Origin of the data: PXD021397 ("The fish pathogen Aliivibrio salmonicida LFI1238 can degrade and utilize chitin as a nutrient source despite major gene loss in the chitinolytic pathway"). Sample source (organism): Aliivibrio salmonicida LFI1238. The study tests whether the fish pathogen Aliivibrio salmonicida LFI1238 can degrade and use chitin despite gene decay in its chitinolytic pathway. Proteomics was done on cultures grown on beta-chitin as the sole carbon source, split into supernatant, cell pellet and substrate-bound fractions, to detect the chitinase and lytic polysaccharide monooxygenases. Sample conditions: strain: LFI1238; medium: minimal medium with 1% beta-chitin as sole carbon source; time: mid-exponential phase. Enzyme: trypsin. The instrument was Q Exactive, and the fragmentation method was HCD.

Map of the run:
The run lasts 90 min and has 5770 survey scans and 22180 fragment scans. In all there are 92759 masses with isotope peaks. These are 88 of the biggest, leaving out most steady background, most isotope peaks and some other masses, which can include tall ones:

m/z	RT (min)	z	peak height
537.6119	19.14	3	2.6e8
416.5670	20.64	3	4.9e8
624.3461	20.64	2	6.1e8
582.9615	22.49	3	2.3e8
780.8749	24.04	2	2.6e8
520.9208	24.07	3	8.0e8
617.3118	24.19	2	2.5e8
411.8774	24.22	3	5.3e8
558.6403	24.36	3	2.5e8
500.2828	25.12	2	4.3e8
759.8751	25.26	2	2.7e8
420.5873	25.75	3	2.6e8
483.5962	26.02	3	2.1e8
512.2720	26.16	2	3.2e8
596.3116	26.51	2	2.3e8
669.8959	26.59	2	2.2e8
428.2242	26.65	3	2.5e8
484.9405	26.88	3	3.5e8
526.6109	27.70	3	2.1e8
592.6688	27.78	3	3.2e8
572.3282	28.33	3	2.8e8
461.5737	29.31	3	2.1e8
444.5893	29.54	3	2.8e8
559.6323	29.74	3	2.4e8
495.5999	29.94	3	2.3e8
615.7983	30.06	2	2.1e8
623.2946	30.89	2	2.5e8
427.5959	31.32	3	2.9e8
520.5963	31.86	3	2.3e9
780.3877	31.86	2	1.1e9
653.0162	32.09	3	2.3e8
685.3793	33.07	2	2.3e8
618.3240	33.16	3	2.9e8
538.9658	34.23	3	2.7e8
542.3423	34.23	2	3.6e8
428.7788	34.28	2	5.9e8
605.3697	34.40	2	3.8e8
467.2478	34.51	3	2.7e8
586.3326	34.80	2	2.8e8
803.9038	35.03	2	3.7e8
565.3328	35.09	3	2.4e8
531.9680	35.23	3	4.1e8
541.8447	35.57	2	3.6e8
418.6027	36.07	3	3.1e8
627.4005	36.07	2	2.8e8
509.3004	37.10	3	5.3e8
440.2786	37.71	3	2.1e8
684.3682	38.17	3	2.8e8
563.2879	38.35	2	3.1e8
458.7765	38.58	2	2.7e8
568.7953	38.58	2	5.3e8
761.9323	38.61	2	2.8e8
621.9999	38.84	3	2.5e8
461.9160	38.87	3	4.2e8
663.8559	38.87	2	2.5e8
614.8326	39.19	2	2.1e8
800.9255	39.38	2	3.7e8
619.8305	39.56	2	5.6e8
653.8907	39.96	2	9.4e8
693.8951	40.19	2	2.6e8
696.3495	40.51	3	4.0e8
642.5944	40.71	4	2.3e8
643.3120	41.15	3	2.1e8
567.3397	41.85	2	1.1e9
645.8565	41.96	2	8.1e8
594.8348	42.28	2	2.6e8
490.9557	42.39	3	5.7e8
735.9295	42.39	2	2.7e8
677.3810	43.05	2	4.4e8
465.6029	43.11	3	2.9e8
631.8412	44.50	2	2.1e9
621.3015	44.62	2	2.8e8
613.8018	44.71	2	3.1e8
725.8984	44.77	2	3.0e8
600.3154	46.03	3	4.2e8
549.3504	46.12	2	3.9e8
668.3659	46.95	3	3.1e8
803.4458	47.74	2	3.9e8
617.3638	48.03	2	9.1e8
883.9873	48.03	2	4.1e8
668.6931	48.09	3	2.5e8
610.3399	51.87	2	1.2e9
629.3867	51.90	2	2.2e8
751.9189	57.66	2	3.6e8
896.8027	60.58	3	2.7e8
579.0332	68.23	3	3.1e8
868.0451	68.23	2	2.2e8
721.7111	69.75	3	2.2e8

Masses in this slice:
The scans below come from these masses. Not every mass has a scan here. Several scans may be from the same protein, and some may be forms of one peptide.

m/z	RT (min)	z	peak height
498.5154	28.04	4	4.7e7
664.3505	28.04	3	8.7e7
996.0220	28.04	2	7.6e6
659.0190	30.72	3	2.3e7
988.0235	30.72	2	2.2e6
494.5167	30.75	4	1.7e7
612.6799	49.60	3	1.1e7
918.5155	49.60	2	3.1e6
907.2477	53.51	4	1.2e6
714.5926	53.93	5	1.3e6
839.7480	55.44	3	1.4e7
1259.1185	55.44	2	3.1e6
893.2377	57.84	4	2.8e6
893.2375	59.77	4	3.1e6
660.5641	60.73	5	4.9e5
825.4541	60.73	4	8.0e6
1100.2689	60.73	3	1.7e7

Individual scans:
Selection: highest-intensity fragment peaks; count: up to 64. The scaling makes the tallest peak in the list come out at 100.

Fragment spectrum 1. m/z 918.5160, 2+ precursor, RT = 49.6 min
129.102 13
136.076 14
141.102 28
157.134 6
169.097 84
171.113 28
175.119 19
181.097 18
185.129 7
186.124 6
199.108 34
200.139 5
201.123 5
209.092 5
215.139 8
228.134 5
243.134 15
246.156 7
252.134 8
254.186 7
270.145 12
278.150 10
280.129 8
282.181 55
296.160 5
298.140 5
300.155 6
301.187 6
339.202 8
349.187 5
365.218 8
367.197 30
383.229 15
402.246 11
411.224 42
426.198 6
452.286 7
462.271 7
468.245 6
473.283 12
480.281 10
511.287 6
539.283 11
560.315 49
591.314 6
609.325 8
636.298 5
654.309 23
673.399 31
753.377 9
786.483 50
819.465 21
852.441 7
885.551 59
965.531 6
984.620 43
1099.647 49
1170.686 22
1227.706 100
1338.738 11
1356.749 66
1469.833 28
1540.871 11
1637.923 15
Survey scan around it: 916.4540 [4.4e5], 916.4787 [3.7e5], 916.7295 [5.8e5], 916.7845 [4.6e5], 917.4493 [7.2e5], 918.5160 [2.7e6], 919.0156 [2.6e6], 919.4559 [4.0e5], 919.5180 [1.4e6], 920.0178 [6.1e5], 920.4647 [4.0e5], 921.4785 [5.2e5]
Candidate sequences:
#1 PTPALEGADVVLISAGVAR (firm, 98%)
From: Malate dehydrogenase (mdh, B6EL39)
Peak annotations:
mz,ion
175.12,y1+ +R
246.16,y2+ +A
402.25,y4+ +GV
473.28,y5+ +A
560.32,y6+ +S
673.40,y7+ +I
786.48,y8+ +L
885.55,y9+ +V
984.62,y10+ +V
1099.65,y11+ +D
1170.69,y12+ +A
1227.71,y13+ +G
1356.75,y14+ +E
1469.83,y15+ +L
1540.87,y16+ +A
1637.92,y17+ +P
819.47,y17++
199.11,b2+ +PT
296.16,b3+ +P
367.20,b4+ +A
480.28,b5+ +L
609.33,b6+ +E
1338.74,y14-H2O+
181.10,b2-H2O+
278.15,b3-H2O+
349.19,b4-H2O+
462.27,b5-H2O+
591.31,b6-H2O+
171.11,a2+
339.20,a4+
452.29,a5+
141.10,internal PA-CO
157.13,internal AL-CO
169.10,internal PA
185.13,internal AL
201.12,internal IS
215.14,internal LE-CO
228.13,internal AGV
243.13,internal LE
252.13,internal TPA-H2O
270.15,internal TPA
282.18,internal PAL
300.16,internal LEG
383.23,internal TPAL
411.22,internal PALE
468.25,internal PALEG
539.28,internal PALEGA

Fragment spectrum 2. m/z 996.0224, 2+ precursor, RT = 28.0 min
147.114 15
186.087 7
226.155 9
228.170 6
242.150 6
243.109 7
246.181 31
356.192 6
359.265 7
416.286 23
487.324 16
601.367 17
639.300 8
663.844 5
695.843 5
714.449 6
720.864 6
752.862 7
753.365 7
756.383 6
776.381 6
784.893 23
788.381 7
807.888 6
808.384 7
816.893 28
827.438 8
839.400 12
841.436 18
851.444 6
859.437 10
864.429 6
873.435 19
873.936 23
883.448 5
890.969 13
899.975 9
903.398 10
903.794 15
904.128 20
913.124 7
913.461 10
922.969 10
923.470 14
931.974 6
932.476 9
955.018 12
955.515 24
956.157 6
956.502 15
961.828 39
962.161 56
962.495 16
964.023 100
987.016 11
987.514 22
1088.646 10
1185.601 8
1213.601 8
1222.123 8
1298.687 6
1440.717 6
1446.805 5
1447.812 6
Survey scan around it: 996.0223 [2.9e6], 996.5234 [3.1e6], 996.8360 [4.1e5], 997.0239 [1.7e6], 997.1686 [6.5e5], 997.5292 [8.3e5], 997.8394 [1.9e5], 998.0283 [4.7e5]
Candidate sequences:
#1 KPGM[Oxidation]DRSDLFNINAGIVK (firm, 99%)
From: Malate dehydrogenase (mdh, B6EL39)
Peak annotations:
mz,ion
147.11,y1+ +K
246.18,y2+ +V
359.27,y3+ +I
416.29,y4+ +G
487.32,y5+ +A
601.37,y6+ +N
714.45,y7+ +I
1088.65,y10+ +LFN
1446.81,y13+ +RSD
883.45,y16++ +GM[Oxidation]D
931.97,y17++ +P
226.16,b2+ +KP
903.40,b8+
639.30,b11++ +LFN
695.84,b12++ +I
752.86,b13++ +N
816.89,b15++ +AG
873.44,b16++ +I
922.97,b17++ +V
228.17,y2-H2O+
851.44,y16-CH4SO++
899.98,y17-CH4SO++
839.40,b8-CH4SO+
1213.60,b11-CH4SO+
1440.72,b13-CH4SO+
807.89,b15-H2O++
808.38,b15-NH3++
864.43,b16-H2O++
964.02,parent-CH4SO++
987.02,parent-H2O++
987.51,parent-NH3++
242.15,internal AGI
243.11,internal NAG
356.19,internal INAG
753.37,b13++ M+1
873.94,b16++ M+1
923.47,b17++ M+1
932.48,y17++ M+1
1447.81,y13+ M+1

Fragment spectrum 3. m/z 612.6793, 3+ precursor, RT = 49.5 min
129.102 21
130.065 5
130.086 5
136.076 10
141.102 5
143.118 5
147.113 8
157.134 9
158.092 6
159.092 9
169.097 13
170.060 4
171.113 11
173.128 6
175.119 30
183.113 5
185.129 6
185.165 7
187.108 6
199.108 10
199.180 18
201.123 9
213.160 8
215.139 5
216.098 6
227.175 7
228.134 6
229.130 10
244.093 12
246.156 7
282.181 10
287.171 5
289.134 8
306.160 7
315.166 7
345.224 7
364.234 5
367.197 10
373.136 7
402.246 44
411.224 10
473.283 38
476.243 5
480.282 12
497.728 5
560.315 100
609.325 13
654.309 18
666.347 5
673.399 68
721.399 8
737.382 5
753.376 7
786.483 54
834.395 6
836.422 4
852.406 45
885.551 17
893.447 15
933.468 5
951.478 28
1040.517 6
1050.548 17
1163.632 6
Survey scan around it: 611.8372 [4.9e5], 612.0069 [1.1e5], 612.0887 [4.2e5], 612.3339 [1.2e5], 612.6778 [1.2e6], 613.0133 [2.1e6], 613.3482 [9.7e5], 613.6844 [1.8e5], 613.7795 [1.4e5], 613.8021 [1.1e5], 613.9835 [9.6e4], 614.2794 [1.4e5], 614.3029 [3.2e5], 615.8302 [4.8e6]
Same neutral mass as scan 1, at another charge and at about the same time. Recurring here: that scan's y1+, y2+, y4+, y5+, y6+, y7+, y8+ and y9+.
Candidate sequences:
#1 PTPALEGADVVLISAGVAR (firm, 99%)
From: Malate dehydrogenase (mdh, B6EL39)
Peak annotations:
mz,ion
175.12,y1+ +R
246.16,y2+ +A
345.22,y3+ +V
402.25,y4+ +G
473.28,y5+ +A
560.32,y6+ +S
673.40,y7+ +I
786.48,y8+ +L
885.55,y9+ +V
199.11,b2+ +PT
367.20,b4+ +PA
480.28,b5+ +L
609.33,b6+ +E
666.35,b7+ +G
737.38,b8+ +A
852.41,b9+ +D
951.48,b10+ +V
1050.55,b11+ +V
1163.63,b12+ +L
158.09,y1-NH3+
229.13,y2-NH3+
834.40,b9-H2O+
933.47,b10-H2O+
171.11,a2+
141.10,internal PA-CO
157.13,internal AL-CO
169.10,internal PA
173.13,internal IS-CO
183.11,internal IS-H2O
185.13,internal AL
185.17,internal VL-CO
199.18,internal LI-CO
201.12,internal IS
213.16,internal VL
216.10,internal SAG
227.18,internal LI
228.13,internal AGV
244.09,internal GAD
282.18,internal PAL
315.17,internal SAGV
373.14,internal EGAD
411.22,internal PALE

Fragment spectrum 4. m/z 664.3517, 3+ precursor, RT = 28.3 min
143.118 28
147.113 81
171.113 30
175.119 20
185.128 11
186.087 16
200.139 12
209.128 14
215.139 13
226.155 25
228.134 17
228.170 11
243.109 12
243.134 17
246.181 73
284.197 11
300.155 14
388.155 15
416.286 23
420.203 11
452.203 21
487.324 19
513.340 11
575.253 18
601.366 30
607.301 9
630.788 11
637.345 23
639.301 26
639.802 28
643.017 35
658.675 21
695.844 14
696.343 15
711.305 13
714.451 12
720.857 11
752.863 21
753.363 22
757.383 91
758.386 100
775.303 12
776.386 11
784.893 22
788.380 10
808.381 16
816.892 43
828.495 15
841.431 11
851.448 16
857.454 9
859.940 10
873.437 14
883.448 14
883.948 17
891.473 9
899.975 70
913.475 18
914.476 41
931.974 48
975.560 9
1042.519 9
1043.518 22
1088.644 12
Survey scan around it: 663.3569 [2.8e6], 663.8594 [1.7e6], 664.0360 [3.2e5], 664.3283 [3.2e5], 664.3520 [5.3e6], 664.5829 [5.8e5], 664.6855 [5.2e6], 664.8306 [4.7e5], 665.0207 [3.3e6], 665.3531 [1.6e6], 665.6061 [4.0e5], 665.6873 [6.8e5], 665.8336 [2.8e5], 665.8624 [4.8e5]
Same neutral mass as scan 2, in a different charge state and at about the same time. Shared peaks include that scan's y2+, y4+, y5+, y6+, y7+, y10+, y16++ and y17++.
Candidate sequences:
#1 KPGM[Oxidation]DRSDLFNINAGIVK (firm, 99%)
From: Malate dehydrogenase (mdh, B6EL39)
Peak annotations:
mz,ion
147.11,y1+ +K
246.18,y2+ +V
416.29,y4+ +GI
487.32,y5+ +A
601.37,y6+ +N
714.45,y7+ +I
828.50,y8+ +N
975.56,y9+ +F
1088.64,y10+ +L
883.45,y16++
931.97,y17++ +P
226.16,b2+ +KP
452.20,b8++
639.30,b11++ +LFN
695.84,b12++ +I
752.86,b13++ +N
816.89,b15++ +AG
873.44,b16++ +I
228.17,y2-H2O+
637.35,y12-NH3++
851.45,y16-CH4SO++
899.98,y17-CH4SO++
209.13,b2-NH3+
630.79,b11-NH3++
808.38,b15-NH3++
643.02,parent-CH4SO+++
658.68,parent-NH3+++
143.12,internal GI-CO
171.11,internal GI
186.09,internal NA
200.14,internal NI-CO
228.13,internal NI
243.11,internal NAG
639.80,b11++ M+1
696.34,b12++ M+1
753.36,b13++ M+1
883.95,y16++ M+1

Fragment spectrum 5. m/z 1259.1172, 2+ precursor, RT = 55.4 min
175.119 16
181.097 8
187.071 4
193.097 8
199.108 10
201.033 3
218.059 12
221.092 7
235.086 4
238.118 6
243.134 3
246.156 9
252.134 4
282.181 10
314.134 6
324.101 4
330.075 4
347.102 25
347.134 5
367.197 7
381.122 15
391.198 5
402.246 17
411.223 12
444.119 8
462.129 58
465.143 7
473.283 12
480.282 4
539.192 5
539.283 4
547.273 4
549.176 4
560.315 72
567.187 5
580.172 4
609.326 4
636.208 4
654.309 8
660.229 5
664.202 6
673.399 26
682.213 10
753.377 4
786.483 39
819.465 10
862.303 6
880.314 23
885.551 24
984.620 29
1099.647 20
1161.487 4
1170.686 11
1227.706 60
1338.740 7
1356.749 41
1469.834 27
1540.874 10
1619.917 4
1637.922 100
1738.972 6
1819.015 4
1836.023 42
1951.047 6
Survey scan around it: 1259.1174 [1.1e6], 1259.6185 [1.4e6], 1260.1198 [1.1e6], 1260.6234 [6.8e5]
Compared with scan 1, the neutral mass is about 681.20 Da heavier. The peaks in common include that scan's y11+, y12+, y13+, y14+, y15+, y16+, y17+ and y17++. Shifted by that mass: that scan's b2+ to 880.31 (b8+ here), b5+ to 1161.49 (b11+ here).
Candidate sequences:
#1 GYC[Carbamidomethyl]GEDPTPALEGADVVLISAGVAR (firm, 99%)
From: Malate dehydrogenase (mdh, B6EL39)
Peak annotations:
mz,ion
175.12,y1+ +R
246.16,y2+ +A
402.25,y4+ +GV
473.28,y5+ +A
560.32,y6+ +S
673.40,y7+ +I
786.48,y8+ +L
885.55,y9+ +V
984.62,y10+ +V
1099.65,y11+ +D
1170.69,y12+ +A
1227.71,y13+ +G
1356.75,y14+ +E
1469.83,y15+ +L
1540.87,y16+ +A
1637.92,y17+ +P
819.47,y17++
1738.97,y18+ +T
1836.02,y19+ +P
1951.05,y20+ +D
221.09,b2+ +GY
381.12,b3+ +C[Carbamidomethyl]
567.19,b5+ +GE
682.21,b6+ +D
880.31,b8+ +PT
1161.49,b11+ +PAL
1338.74,y14-H2O+
1619.92,y17-H2O+
549.18,b5-H2O+
664.20,b6-H2O+
862.30,b8-H2O+
193.10,a2+
539.19,a5+
181.10,internal PT-H2O
187.07,internal GE
199.11,internal PT
218.06,internal C[Carbamidomethyl]G
243.13,internal LE
282.18,internal PAL
314.13,internal DPT
324.10,internal YC[Carbamidomethyl]
347.10,internal C[Carbamidomethyl]GE
367.20,internal PTPA
411.22,internal PALE
462.13,internal C[Carbamidomethyl]GED
480.28,internal PTPAL
539.28,internal PALEGA
609.33,internal PTPALE

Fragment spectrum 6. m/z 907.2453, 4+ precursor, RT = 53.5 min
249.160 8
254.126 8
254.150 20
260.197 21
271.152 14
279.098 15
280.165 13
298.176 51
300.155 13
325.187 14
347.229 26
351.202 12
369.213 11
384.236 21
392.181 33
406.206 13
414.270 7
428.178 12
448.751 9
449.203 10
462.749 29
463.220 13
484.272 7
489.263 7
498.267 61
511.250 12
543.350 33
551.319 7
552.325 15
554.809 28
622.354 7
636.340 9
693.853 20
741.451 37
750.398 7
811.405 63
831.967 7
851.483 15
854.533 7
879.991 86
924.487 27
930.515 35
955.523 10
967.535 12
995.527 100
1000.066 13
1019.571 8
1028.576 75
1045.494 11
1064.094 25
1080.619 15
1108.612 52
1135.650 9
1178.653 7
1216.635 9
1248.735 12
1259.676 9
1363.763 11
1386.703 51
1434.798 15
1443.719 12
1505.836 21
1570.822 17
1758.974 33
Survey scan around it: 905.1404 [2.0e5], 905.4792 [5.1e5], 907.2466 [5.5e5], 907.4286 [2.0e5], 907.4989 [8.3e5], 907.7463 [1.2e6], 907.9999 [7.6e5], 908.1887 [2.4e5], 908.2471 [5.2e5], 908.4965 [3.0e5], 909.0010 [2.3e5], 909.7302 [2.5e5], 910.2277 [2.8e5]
Candidate sequences:
#1 NRLPAGSDLALYDIAPVTPGVAADLSH[Carbamidomethyl]IPTPVSIK (fair, 75%)
From: Malate dehydrogenase (mdh, B6EL39), if the peptide is right
Peak annotations:
mz,ion
260.20,y2+ +IK
347.23,y3+ +S
543.35,y5+ +PV
741.45,y7+ +PT
854.53,y8+ +I
1135.65,y10+ +SH[Carbamidomethyl]
1248.74,y11+ +L
1363.76,y12+ +D
1434.80,y13+ +A
1505.84,y14+ +A
1758.97,y17+ +PGV
879.99,y17++
930.52,y18++ +T
1028.58,y20++ +PV
1064.09,y21++ +A
1259.68,y24++ +YDI
271.15,b2+ +NR
384.24,b3+ +L
552.33,b5+ +PA
811.41,b8+ +GSD
406.21,b8++
924.49,b9+ +L
462.75,b9++
995.53,b10+ +A
498.27,b10++
1108.61,b11+ +L
554.81,b11++
636.34,b12++ +Y
1386.70,b13+ +D
693.85,b13++
750.40,b14++ +I
1570.82,b15+ +A
1019.57,y20-H2O++
254.13,b2-NH3+
489.26,b10-H2O++
967.54,a10+
1080.62,a11+
254.15,internal PGV
279.10,internal YD
280.17,internal PVT-H2O
298.18,internal PVT
300.16,internal DLA
325.19,internal PGVA
369.21,internal APVT
392.18,internal LYD
428.18,internal PAGSD
463.22,internal ALYD
511.25,internal PGVAAD
551.32,internal PVTPGV

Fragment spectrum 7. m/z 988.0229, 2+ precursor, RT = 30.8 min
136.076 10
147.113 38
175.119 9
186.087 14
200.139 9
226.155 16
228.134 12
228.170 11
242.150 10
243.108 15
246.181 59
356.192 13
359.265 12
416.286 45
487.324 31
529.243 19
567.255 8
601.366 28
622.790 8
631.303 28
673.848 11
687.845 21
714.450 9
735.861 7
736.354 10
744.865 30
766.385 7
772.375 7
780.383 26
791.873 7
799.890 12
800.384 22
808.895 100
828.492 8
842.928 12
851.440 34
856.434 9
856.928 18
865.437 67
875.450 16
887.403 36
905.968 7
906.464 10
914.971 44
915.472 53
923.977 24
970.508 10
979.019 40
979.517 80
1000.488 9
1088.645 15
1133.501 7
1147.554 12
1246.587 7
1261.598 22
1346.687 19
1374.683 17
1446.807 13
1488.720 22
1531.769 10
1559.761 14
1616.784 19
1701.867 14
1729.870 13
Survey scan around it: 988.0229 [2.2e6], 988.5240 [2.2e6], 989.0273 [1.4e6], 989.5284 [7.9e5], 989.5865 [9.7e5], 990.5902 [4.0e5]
Against scan 2, the neutral mass is about 16.00 Da lighter. Shared peaks include scan 2's y2+, y3+, y4+, y5+, y6+, y7+, y10+ and y13+. Shifted by that mass, divided by the ion's charge: scan 2's b8+ to 887.40, b11++ to 631.30, b12++ to 687.85, b13++ to 744.87, b15++ to 808.90.
Candidate sequences:
#1 KPGMDRSDLFNINAGIVK (firm, 99%)
From: Malate dehydrogenase (mdh, B6EL39)
Peak annotations:
mz,ion
147.11,y1+ +K
246.18,y2+ +V
359.27,y3+ +I
416.29,y4+ +G
487.32,y5+ +A
601.37,y6+ +N
714.45,y7+ +I
828.49,y8+ +N
1088.65,y10+ +LF
1446.81,y13+ +RSD
875.45,y16++ +GMD
923.98,y17++ +P
226.16,b2+ +KP
529.24,b5+ +GMD
772.38,b7+ +RS
887.40,b8+ +D
1000.49,b9+ +L
1147.55,b10+ +F
1261.60,b11+ +N
631.30,b11++
1374.68,b12+ +I
687.85,b12++
1488.72,b13+ +N
744.87,b13++
1559.76,b14+ +A
780.38,b14++
1616.78,b15+ +G
808.90,b15++
1729.87,b16+ +I
865.44,b16++
914.97,b17++ +V
228.17,y2-H2O+
622.79,b11-NH3++
735.86,b13-H2O++
736.35,b13-NH3++
799.89,b15-H2O++
800.38,b15-NH3++
856.43,b16-H2O++
856.93,b16-NH3++
905.97,b17-H2O++
906.46,b17-NH3++
1346.69,a12+
1531.77,a14+
1701.87,a16+
979.02,parent-H2O++
979.52,parent-NH3++
186.09,internal NA
200.14,internal NI-CO
228.13,internal NI
242.15,internal AGI
243.11,internal NAG
356.19,internal INAG
915.47,b17++ M+1

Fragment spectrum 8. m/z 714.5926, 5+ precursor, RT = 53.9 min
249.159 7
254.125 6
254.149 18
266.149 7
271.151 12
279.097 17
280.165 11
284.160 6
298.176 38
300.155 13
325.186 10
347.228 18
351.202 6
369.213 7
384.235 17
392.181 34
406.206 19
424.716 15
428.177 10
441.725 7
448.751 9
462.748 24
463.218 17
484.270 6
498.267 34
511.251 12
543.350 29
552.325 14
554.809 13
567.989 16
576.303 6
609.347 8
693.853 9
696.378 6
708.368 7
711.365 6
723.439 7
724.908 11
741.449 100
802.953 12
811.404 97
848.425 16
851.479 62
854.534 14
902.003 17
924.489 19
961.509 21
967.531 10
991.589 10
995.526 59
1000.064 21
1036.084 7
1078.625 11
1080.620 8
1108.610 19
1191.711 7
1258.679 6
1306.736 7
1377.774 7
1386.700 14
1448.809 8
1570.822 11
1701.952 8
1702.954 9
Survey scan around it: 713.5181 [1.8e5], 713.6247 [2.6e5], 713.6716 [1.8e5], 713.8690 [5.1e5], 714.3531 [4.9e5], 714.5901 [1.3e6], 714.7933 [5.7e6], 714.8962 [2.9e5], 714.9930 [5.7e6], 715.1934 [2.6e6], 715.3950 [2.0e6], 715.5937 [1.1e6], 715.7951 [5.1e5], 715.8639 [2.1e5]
Candidate sequences:
#1 NRLPAGSDLALYDIAPVTPGVAADLSHIPTPVSIK (firm, 99%)
From: Malate dehydrogenase (mdh, B6EL39)
Peak annotations:
mz,ion
347.23,y3+ +SIK
543.35,y5+ +PV
741.45,y7+ +PT
854.53,y8+ +I
991.59,y9+ +H
1078.63,y10+ +S
1191.71,y11+ +L
1306.74,y12+ +D
1377.77,y13+ +A
1448.81,y14+ +A
724.91,y14++
802.95,y16++ +GV
1701.95,y17+ +P
851.48,y17++
567.99,y17+++
902.00,y18++ +T
1000.06,y20++ +PV
271.15,b2+ +NR
384.24,b3+ +L
552.33,b5+ +PA
609.35,b6+ +G
696.38,b7+ +S
811.40,b8+ +D
406.21,b8++
924.49,b9+ +L
462.75,b9++
995.53,b10+ +A
498.27,b10++
1108.61,b11+ +L
554.81,b11++
1386.70,b13+ +YD
693.85,b13++
1570.82,b15+ +IA
723.44,y7-H2O+
254.13,b2-NH3+
967.53,a10+
1080.62,a11+
254.15,internal PGV
266.15,internal PVS-H2O
279.10,internal YD
280.17,internal PVT-H2O
284.16,internal PVS
298.18,internal PVT
300.16,internal DLA
325.19,internal PGVA
369.21,internal APVT
392.18,internal LYD
428.18,internal PAGSD
463.22,internal ALYD
511.25,internal PGVAAD
1702.95,y17+ M+1

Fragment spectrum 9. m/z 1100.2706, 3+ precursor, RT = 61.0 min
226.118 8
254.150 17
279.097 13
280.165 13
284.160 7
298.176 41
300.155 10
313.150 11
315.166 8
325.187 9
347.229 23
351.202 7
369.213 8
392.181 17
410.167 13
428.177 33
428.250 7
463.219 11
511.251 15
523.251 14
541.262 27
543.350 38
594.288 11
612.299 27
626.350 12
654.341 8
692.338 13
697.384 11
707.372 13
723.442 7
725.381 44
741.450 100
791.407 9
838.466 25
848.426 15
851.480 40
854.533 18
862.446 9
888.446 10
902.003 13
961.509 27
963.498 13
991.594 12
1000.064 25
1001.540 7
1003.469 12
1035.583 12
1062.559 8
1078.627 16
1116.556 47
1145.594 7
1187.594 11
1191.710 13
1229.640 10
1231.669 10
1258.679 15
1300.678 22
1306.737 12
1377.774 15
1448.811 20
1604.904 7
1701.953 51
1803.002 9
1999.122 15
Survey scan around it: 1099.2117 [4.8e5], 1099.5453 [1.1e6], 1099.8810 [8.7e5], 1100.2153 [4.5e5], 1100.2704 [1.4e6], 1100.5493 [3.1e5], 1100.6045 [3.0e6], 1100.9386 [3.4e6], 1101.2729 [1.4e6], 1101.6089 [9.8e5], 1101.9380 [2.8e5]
Compared with scan 8, the neutral mass is about 270.14 Da lighter. The peaks in common include that scan's y11+, y12+, y13+, y14+, y17+, y17++, y18++ and y20++. Moved by the same mass: that scan's b8+ to 541.26 (b6+ here), b9+ to 654.34 (b7+ here), b10+ to 725.38 (b8+ here), b11+ to 838.47 (b9+ here), b13+ to 1116.56 (b11+ here).
Candidate sequences:
#1 LPAGSDLALYDIAPVTPGVAADLSHIPTPVSIK (firm, 98%)
From: Malate dehydrogenase (mdh, B6EL39)
Peak annotations:
mz,ion
347.23,y3+ +SIK
543.35,y5+ +PV
741.45,y7+ +PT
854.53,y8+ +I
991.59,y9+ +H
1078.63,y10+ +S
1191.71,y11+ +L
1306.74,y12+ +D
1377.77,y13+ +A
1448.81,y14+ +A
1604.90,y16+ +GV
1701.95,y17+ +P
851.48,y17++
1803.00,y18+ +T
902.00,y18++
1999.12,y20+ +PV
1000.06,y20++
1035.58,y21++ +A
541.26,b6+
654.34,b7+ +L
725.38,b8+ +A
838.47,b9+ +L
1116.56,b11+ +YD
1229.64,b12+ +I
1300.68,b13+ +A
723.44,y7-H2O+
523.25,b6-H2O+
707.37,b8-H2O+
626.35,a7+
697.38,a8+
226.12,internal PAG
254.15,internal PGV
279.10,internal YD
280.17,internal PVT-H2O
284.16,internal PVS
298.18,internal PVT
300.16,internal DLA
313.15,internal PAGS
325.19,internal PGVA
369.21,internal APVT
392.18,internal LYD
428.18,internal PAGSD
463.22,internal ALYD
511.25,internal PGVAAD

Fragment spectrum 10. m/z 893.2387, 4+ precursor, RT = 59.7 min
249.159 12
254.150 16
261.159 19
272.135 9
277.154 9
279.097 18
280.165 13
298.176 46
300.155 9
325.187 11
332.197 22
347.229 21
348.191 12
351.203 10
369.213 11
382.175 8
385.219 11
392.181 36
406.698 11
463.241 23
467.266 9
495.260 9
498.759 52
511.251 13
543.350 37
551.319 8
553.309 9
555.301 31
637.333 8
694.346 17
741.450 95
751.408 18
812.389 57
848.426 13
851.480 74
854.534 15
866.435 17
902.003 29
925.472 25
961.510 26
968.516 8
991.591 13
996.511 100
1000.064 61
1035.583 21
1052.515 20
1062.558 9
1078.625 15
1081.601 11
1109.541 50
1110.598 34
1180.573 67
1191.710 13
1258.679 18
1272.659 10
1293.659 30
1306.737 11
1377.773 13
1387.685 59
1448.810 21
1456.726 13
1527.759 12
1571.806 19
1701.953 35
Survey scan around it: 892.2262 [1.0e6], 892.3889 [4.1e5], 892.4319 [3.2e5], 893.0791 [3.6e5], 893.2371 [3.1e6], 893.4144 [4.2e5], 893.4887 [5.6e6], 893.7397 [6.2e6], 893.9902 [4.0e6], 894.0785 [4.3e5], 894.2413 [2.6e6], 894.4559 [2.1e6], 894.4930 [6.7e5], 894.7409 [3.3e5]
Compared with scan 8, this peptide measures about 1.00 Da heavier. Shared peaks include scan 8's y11+, y12+, y13+, y14+, y17+, y17++, y18++ and y20++. Shifted by that mass, divided by the ion's charge: that scan's b8+ to 812.39, b8++ to 406.70, b9+ to 925.47, b9++ to 463.24, b10+ to 996.51.
Candidate sequences:
#1 N[Deamidated]RLPAGSDLALYDIAPVTPGVAADLSHIPTPVSIK (firm, 98%)
From: Malate dehydrogenase (mdh, B6EL39)
Peak annotations:
mz,ion
347.23,y3+ +SIK
543.35,y5+ +PV
741.45,y7+ +PT
854.53,y8+ +I
991.59,y9+ +H
1078.63,y10+ +S
1191.71,y11+ +L
1306.74,y12+ +D
1377.77,y13+ +A
1448.81,y14+ +A
1701.95,y17+ +PGV
851.48,y17++
902.00,y18++ +T
1000.06,y20++ +PV
1035.58,y21++ +A
272.14,b2+ +N[Deamidated]R
385.22,b3+ +L
553.31,b5+ +PA
812.39,b8+ +GSD
406.70,b8++
925.47,b9+ +L
463.24,b9++
996.51,b10+ +A
498.76,b10++
555.30,b11++ +L
1272.66,b12+ +Y
1387.69,b13+ +D
694.35,b13++
1571.81,b15+ +IA
968.52,a10+
249.16,internal LY-CO
254.15,internal PGV
277.15,internal LY
279.10,internal YD
280.17,internal PVT-H2O
298.18,internal PVT
300.16,internal DLA
325.19,internal PGVA
348.19,internal ALY
369.21,internal APVT
392.18,internal LYD
511.25,internal PGVAAD
551.32,internal PVTPGV

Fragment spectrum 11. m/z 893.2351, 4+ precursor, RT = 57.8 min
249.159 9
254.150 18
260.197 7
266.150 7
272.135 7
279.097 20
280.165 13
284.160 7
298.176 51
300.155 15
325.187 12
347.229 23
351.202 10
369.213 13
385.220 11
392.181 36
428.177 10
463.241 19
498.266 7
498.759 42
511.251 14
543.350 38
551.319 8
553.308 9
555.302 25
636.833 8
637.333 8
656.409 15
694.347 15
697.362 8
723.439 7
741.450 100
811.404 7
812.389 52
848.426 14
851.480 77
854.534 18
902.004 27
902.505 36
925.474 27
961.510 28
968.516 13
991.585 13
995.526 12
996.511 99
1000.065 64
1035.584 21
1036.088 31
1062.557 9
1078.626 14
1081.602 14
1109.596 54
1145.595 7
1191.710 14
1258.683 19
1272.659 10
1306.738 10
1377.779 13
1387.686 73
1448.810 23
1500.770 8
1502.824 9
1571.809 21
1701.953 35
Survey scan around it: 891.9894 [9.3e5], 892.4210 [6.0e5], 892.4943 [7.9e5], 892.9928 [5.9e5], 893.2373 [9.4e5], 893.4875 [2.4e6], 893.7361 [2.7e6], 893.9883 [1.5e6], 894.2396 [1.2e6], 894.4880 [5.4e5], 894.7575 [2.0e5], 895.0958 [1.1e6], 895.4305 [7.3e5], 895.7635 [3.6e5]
Same precursor as scan 10, but 2 min earlier. The peaks in common include that scan's y12+, y13+, y14+, y17+, y17++, y18++, y20++ and y21++.
Candidate sequences:
#1 N[Deamidated]RLPAGSDLALYDIAPVTPGVAADLSHIPTPVSIK (firm, 98%)
From: Malate dehydrogenase (mdh, B6EL39)
Peak annotations:
mz,ion
260.20,y2+ +IK
347.23,y3+ +S
543.35,y5+ +PV
741.45,y7+ +PT
854.53,y8+ +I
991.59,y9+ +H
1078.63,y10+ +S
1191.71,y11+ +L
1306.74,y12+ +D
1377.78,y13+ +A
1448.81,y14+ +A
1701.95,y17+ +PGV
851.48,y17++
902.00,y18++ +T
1000.07,y20++ +PV
1035.58,y21++ +A
272.14,b2+ +N[Deamidated]R
385.22,b3+ +L
553.31,b5+ +PA
697.36,b7+ +GS
812.39,b8+ +D
925.47,b9+ +L
463.24,b9++
996.51,b10+ +A
498.76,b10++
1109.60,b11+ +L
555.30,b11++
1272.66,b12+ +Y
636.83,b12++
1387.69,b13+ +D
694.35,b13++
1500.77,b14+ +I
1571.81,b15+ +A
723.44,y7-H2O+
968.52,a10+
1081.60,a11+
254.15,internal PGV
266.15,internal PVS-H2O
279.10,internal YD
280.17,internal PVT-H2O
284.16,internal PVS
298.18,internal PVT
300.16,internal DLA
325.19,internal PGVA
369.21,internal APVT
392.18,internal LYD
428.18,internal PAGSD
511.25,internal PGVAAD
551.32,internal PVTPGV
637.33,b12++ M+1
902.51,y18++ M+1
1036.09,y21++ M+1

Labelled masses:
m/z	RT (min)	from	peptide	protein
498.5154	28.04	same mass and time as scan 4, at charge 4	KPGM[Oxidation]DRSDLFNINAGIVK	mdh
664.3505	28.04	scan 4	KPGM[Oxidation]DRSDLFNINAGIVK	mdh
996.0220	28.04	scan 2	KPGM[Oxidation]DRSDLFNINAGIVK	mdh
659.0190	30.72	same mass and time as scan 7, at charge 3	KPGMDRSDLFNINAGIVK	mdh
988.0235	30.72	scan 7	KPGMDRSDLFNINAGIVK	mdh
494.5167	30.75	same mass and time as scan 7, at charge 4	KPGMDRSDLFNINAGIVK	mdh
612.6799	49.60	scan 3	PTPALEGADVVLISAGVAR	mdh
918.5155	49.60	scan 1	PTPALEGADVVLISAGVAR	mdh
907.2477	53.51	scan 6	NRLPAGSDLALYDIAPVTPGVAADLSH[Carbamidomethyl]IPTPVSIK (uncertain)	mdh, if the peptide is right
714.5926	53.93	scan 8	NRLPAGSDLALYDIAPVTPGVAADLSHIPTPVSIK	mdh
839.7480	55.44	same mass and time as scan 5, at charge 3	GYC[Carbamidomethyl]GEDPTPALEGADVVLISAGVAR	mdh
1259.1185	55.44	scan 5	GYC[Carbamidomethyl]GEDPTPALEGADVVLISAGVAR	mdh
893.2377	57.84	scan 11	N[Deamidated]RLPAGSDLALYDIAPVTPGVAADLSHIPTPVSIK	mdh
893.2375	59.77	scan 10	N[Deamidated]RLPAGSDLALYDIAPVTPGVAADLSHIPTPVSIK	mdh
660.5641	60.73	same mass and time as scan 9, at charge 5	LPAGSDLALYDIAPVTPGVAADLSHIPTPVSIK	mdh
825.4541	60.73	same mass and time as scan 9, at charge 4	LPAGSDLALYDIAPVTPGVAADLSHIPTPVSIK	mdh
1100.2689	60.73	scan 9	LPAGSDLALYDIAPVTPGVAADLSHIPTPVSIK	mdh

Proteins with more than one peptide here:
- Scans 1, 2, 3, 4, 5, 7, 8, 9, 10 and 11: 5 peptides of Malate dehydrogenase (mdh, B6EL39). These scans cover residues 22-99 of its 311 residues. Scan 6 may belong here too.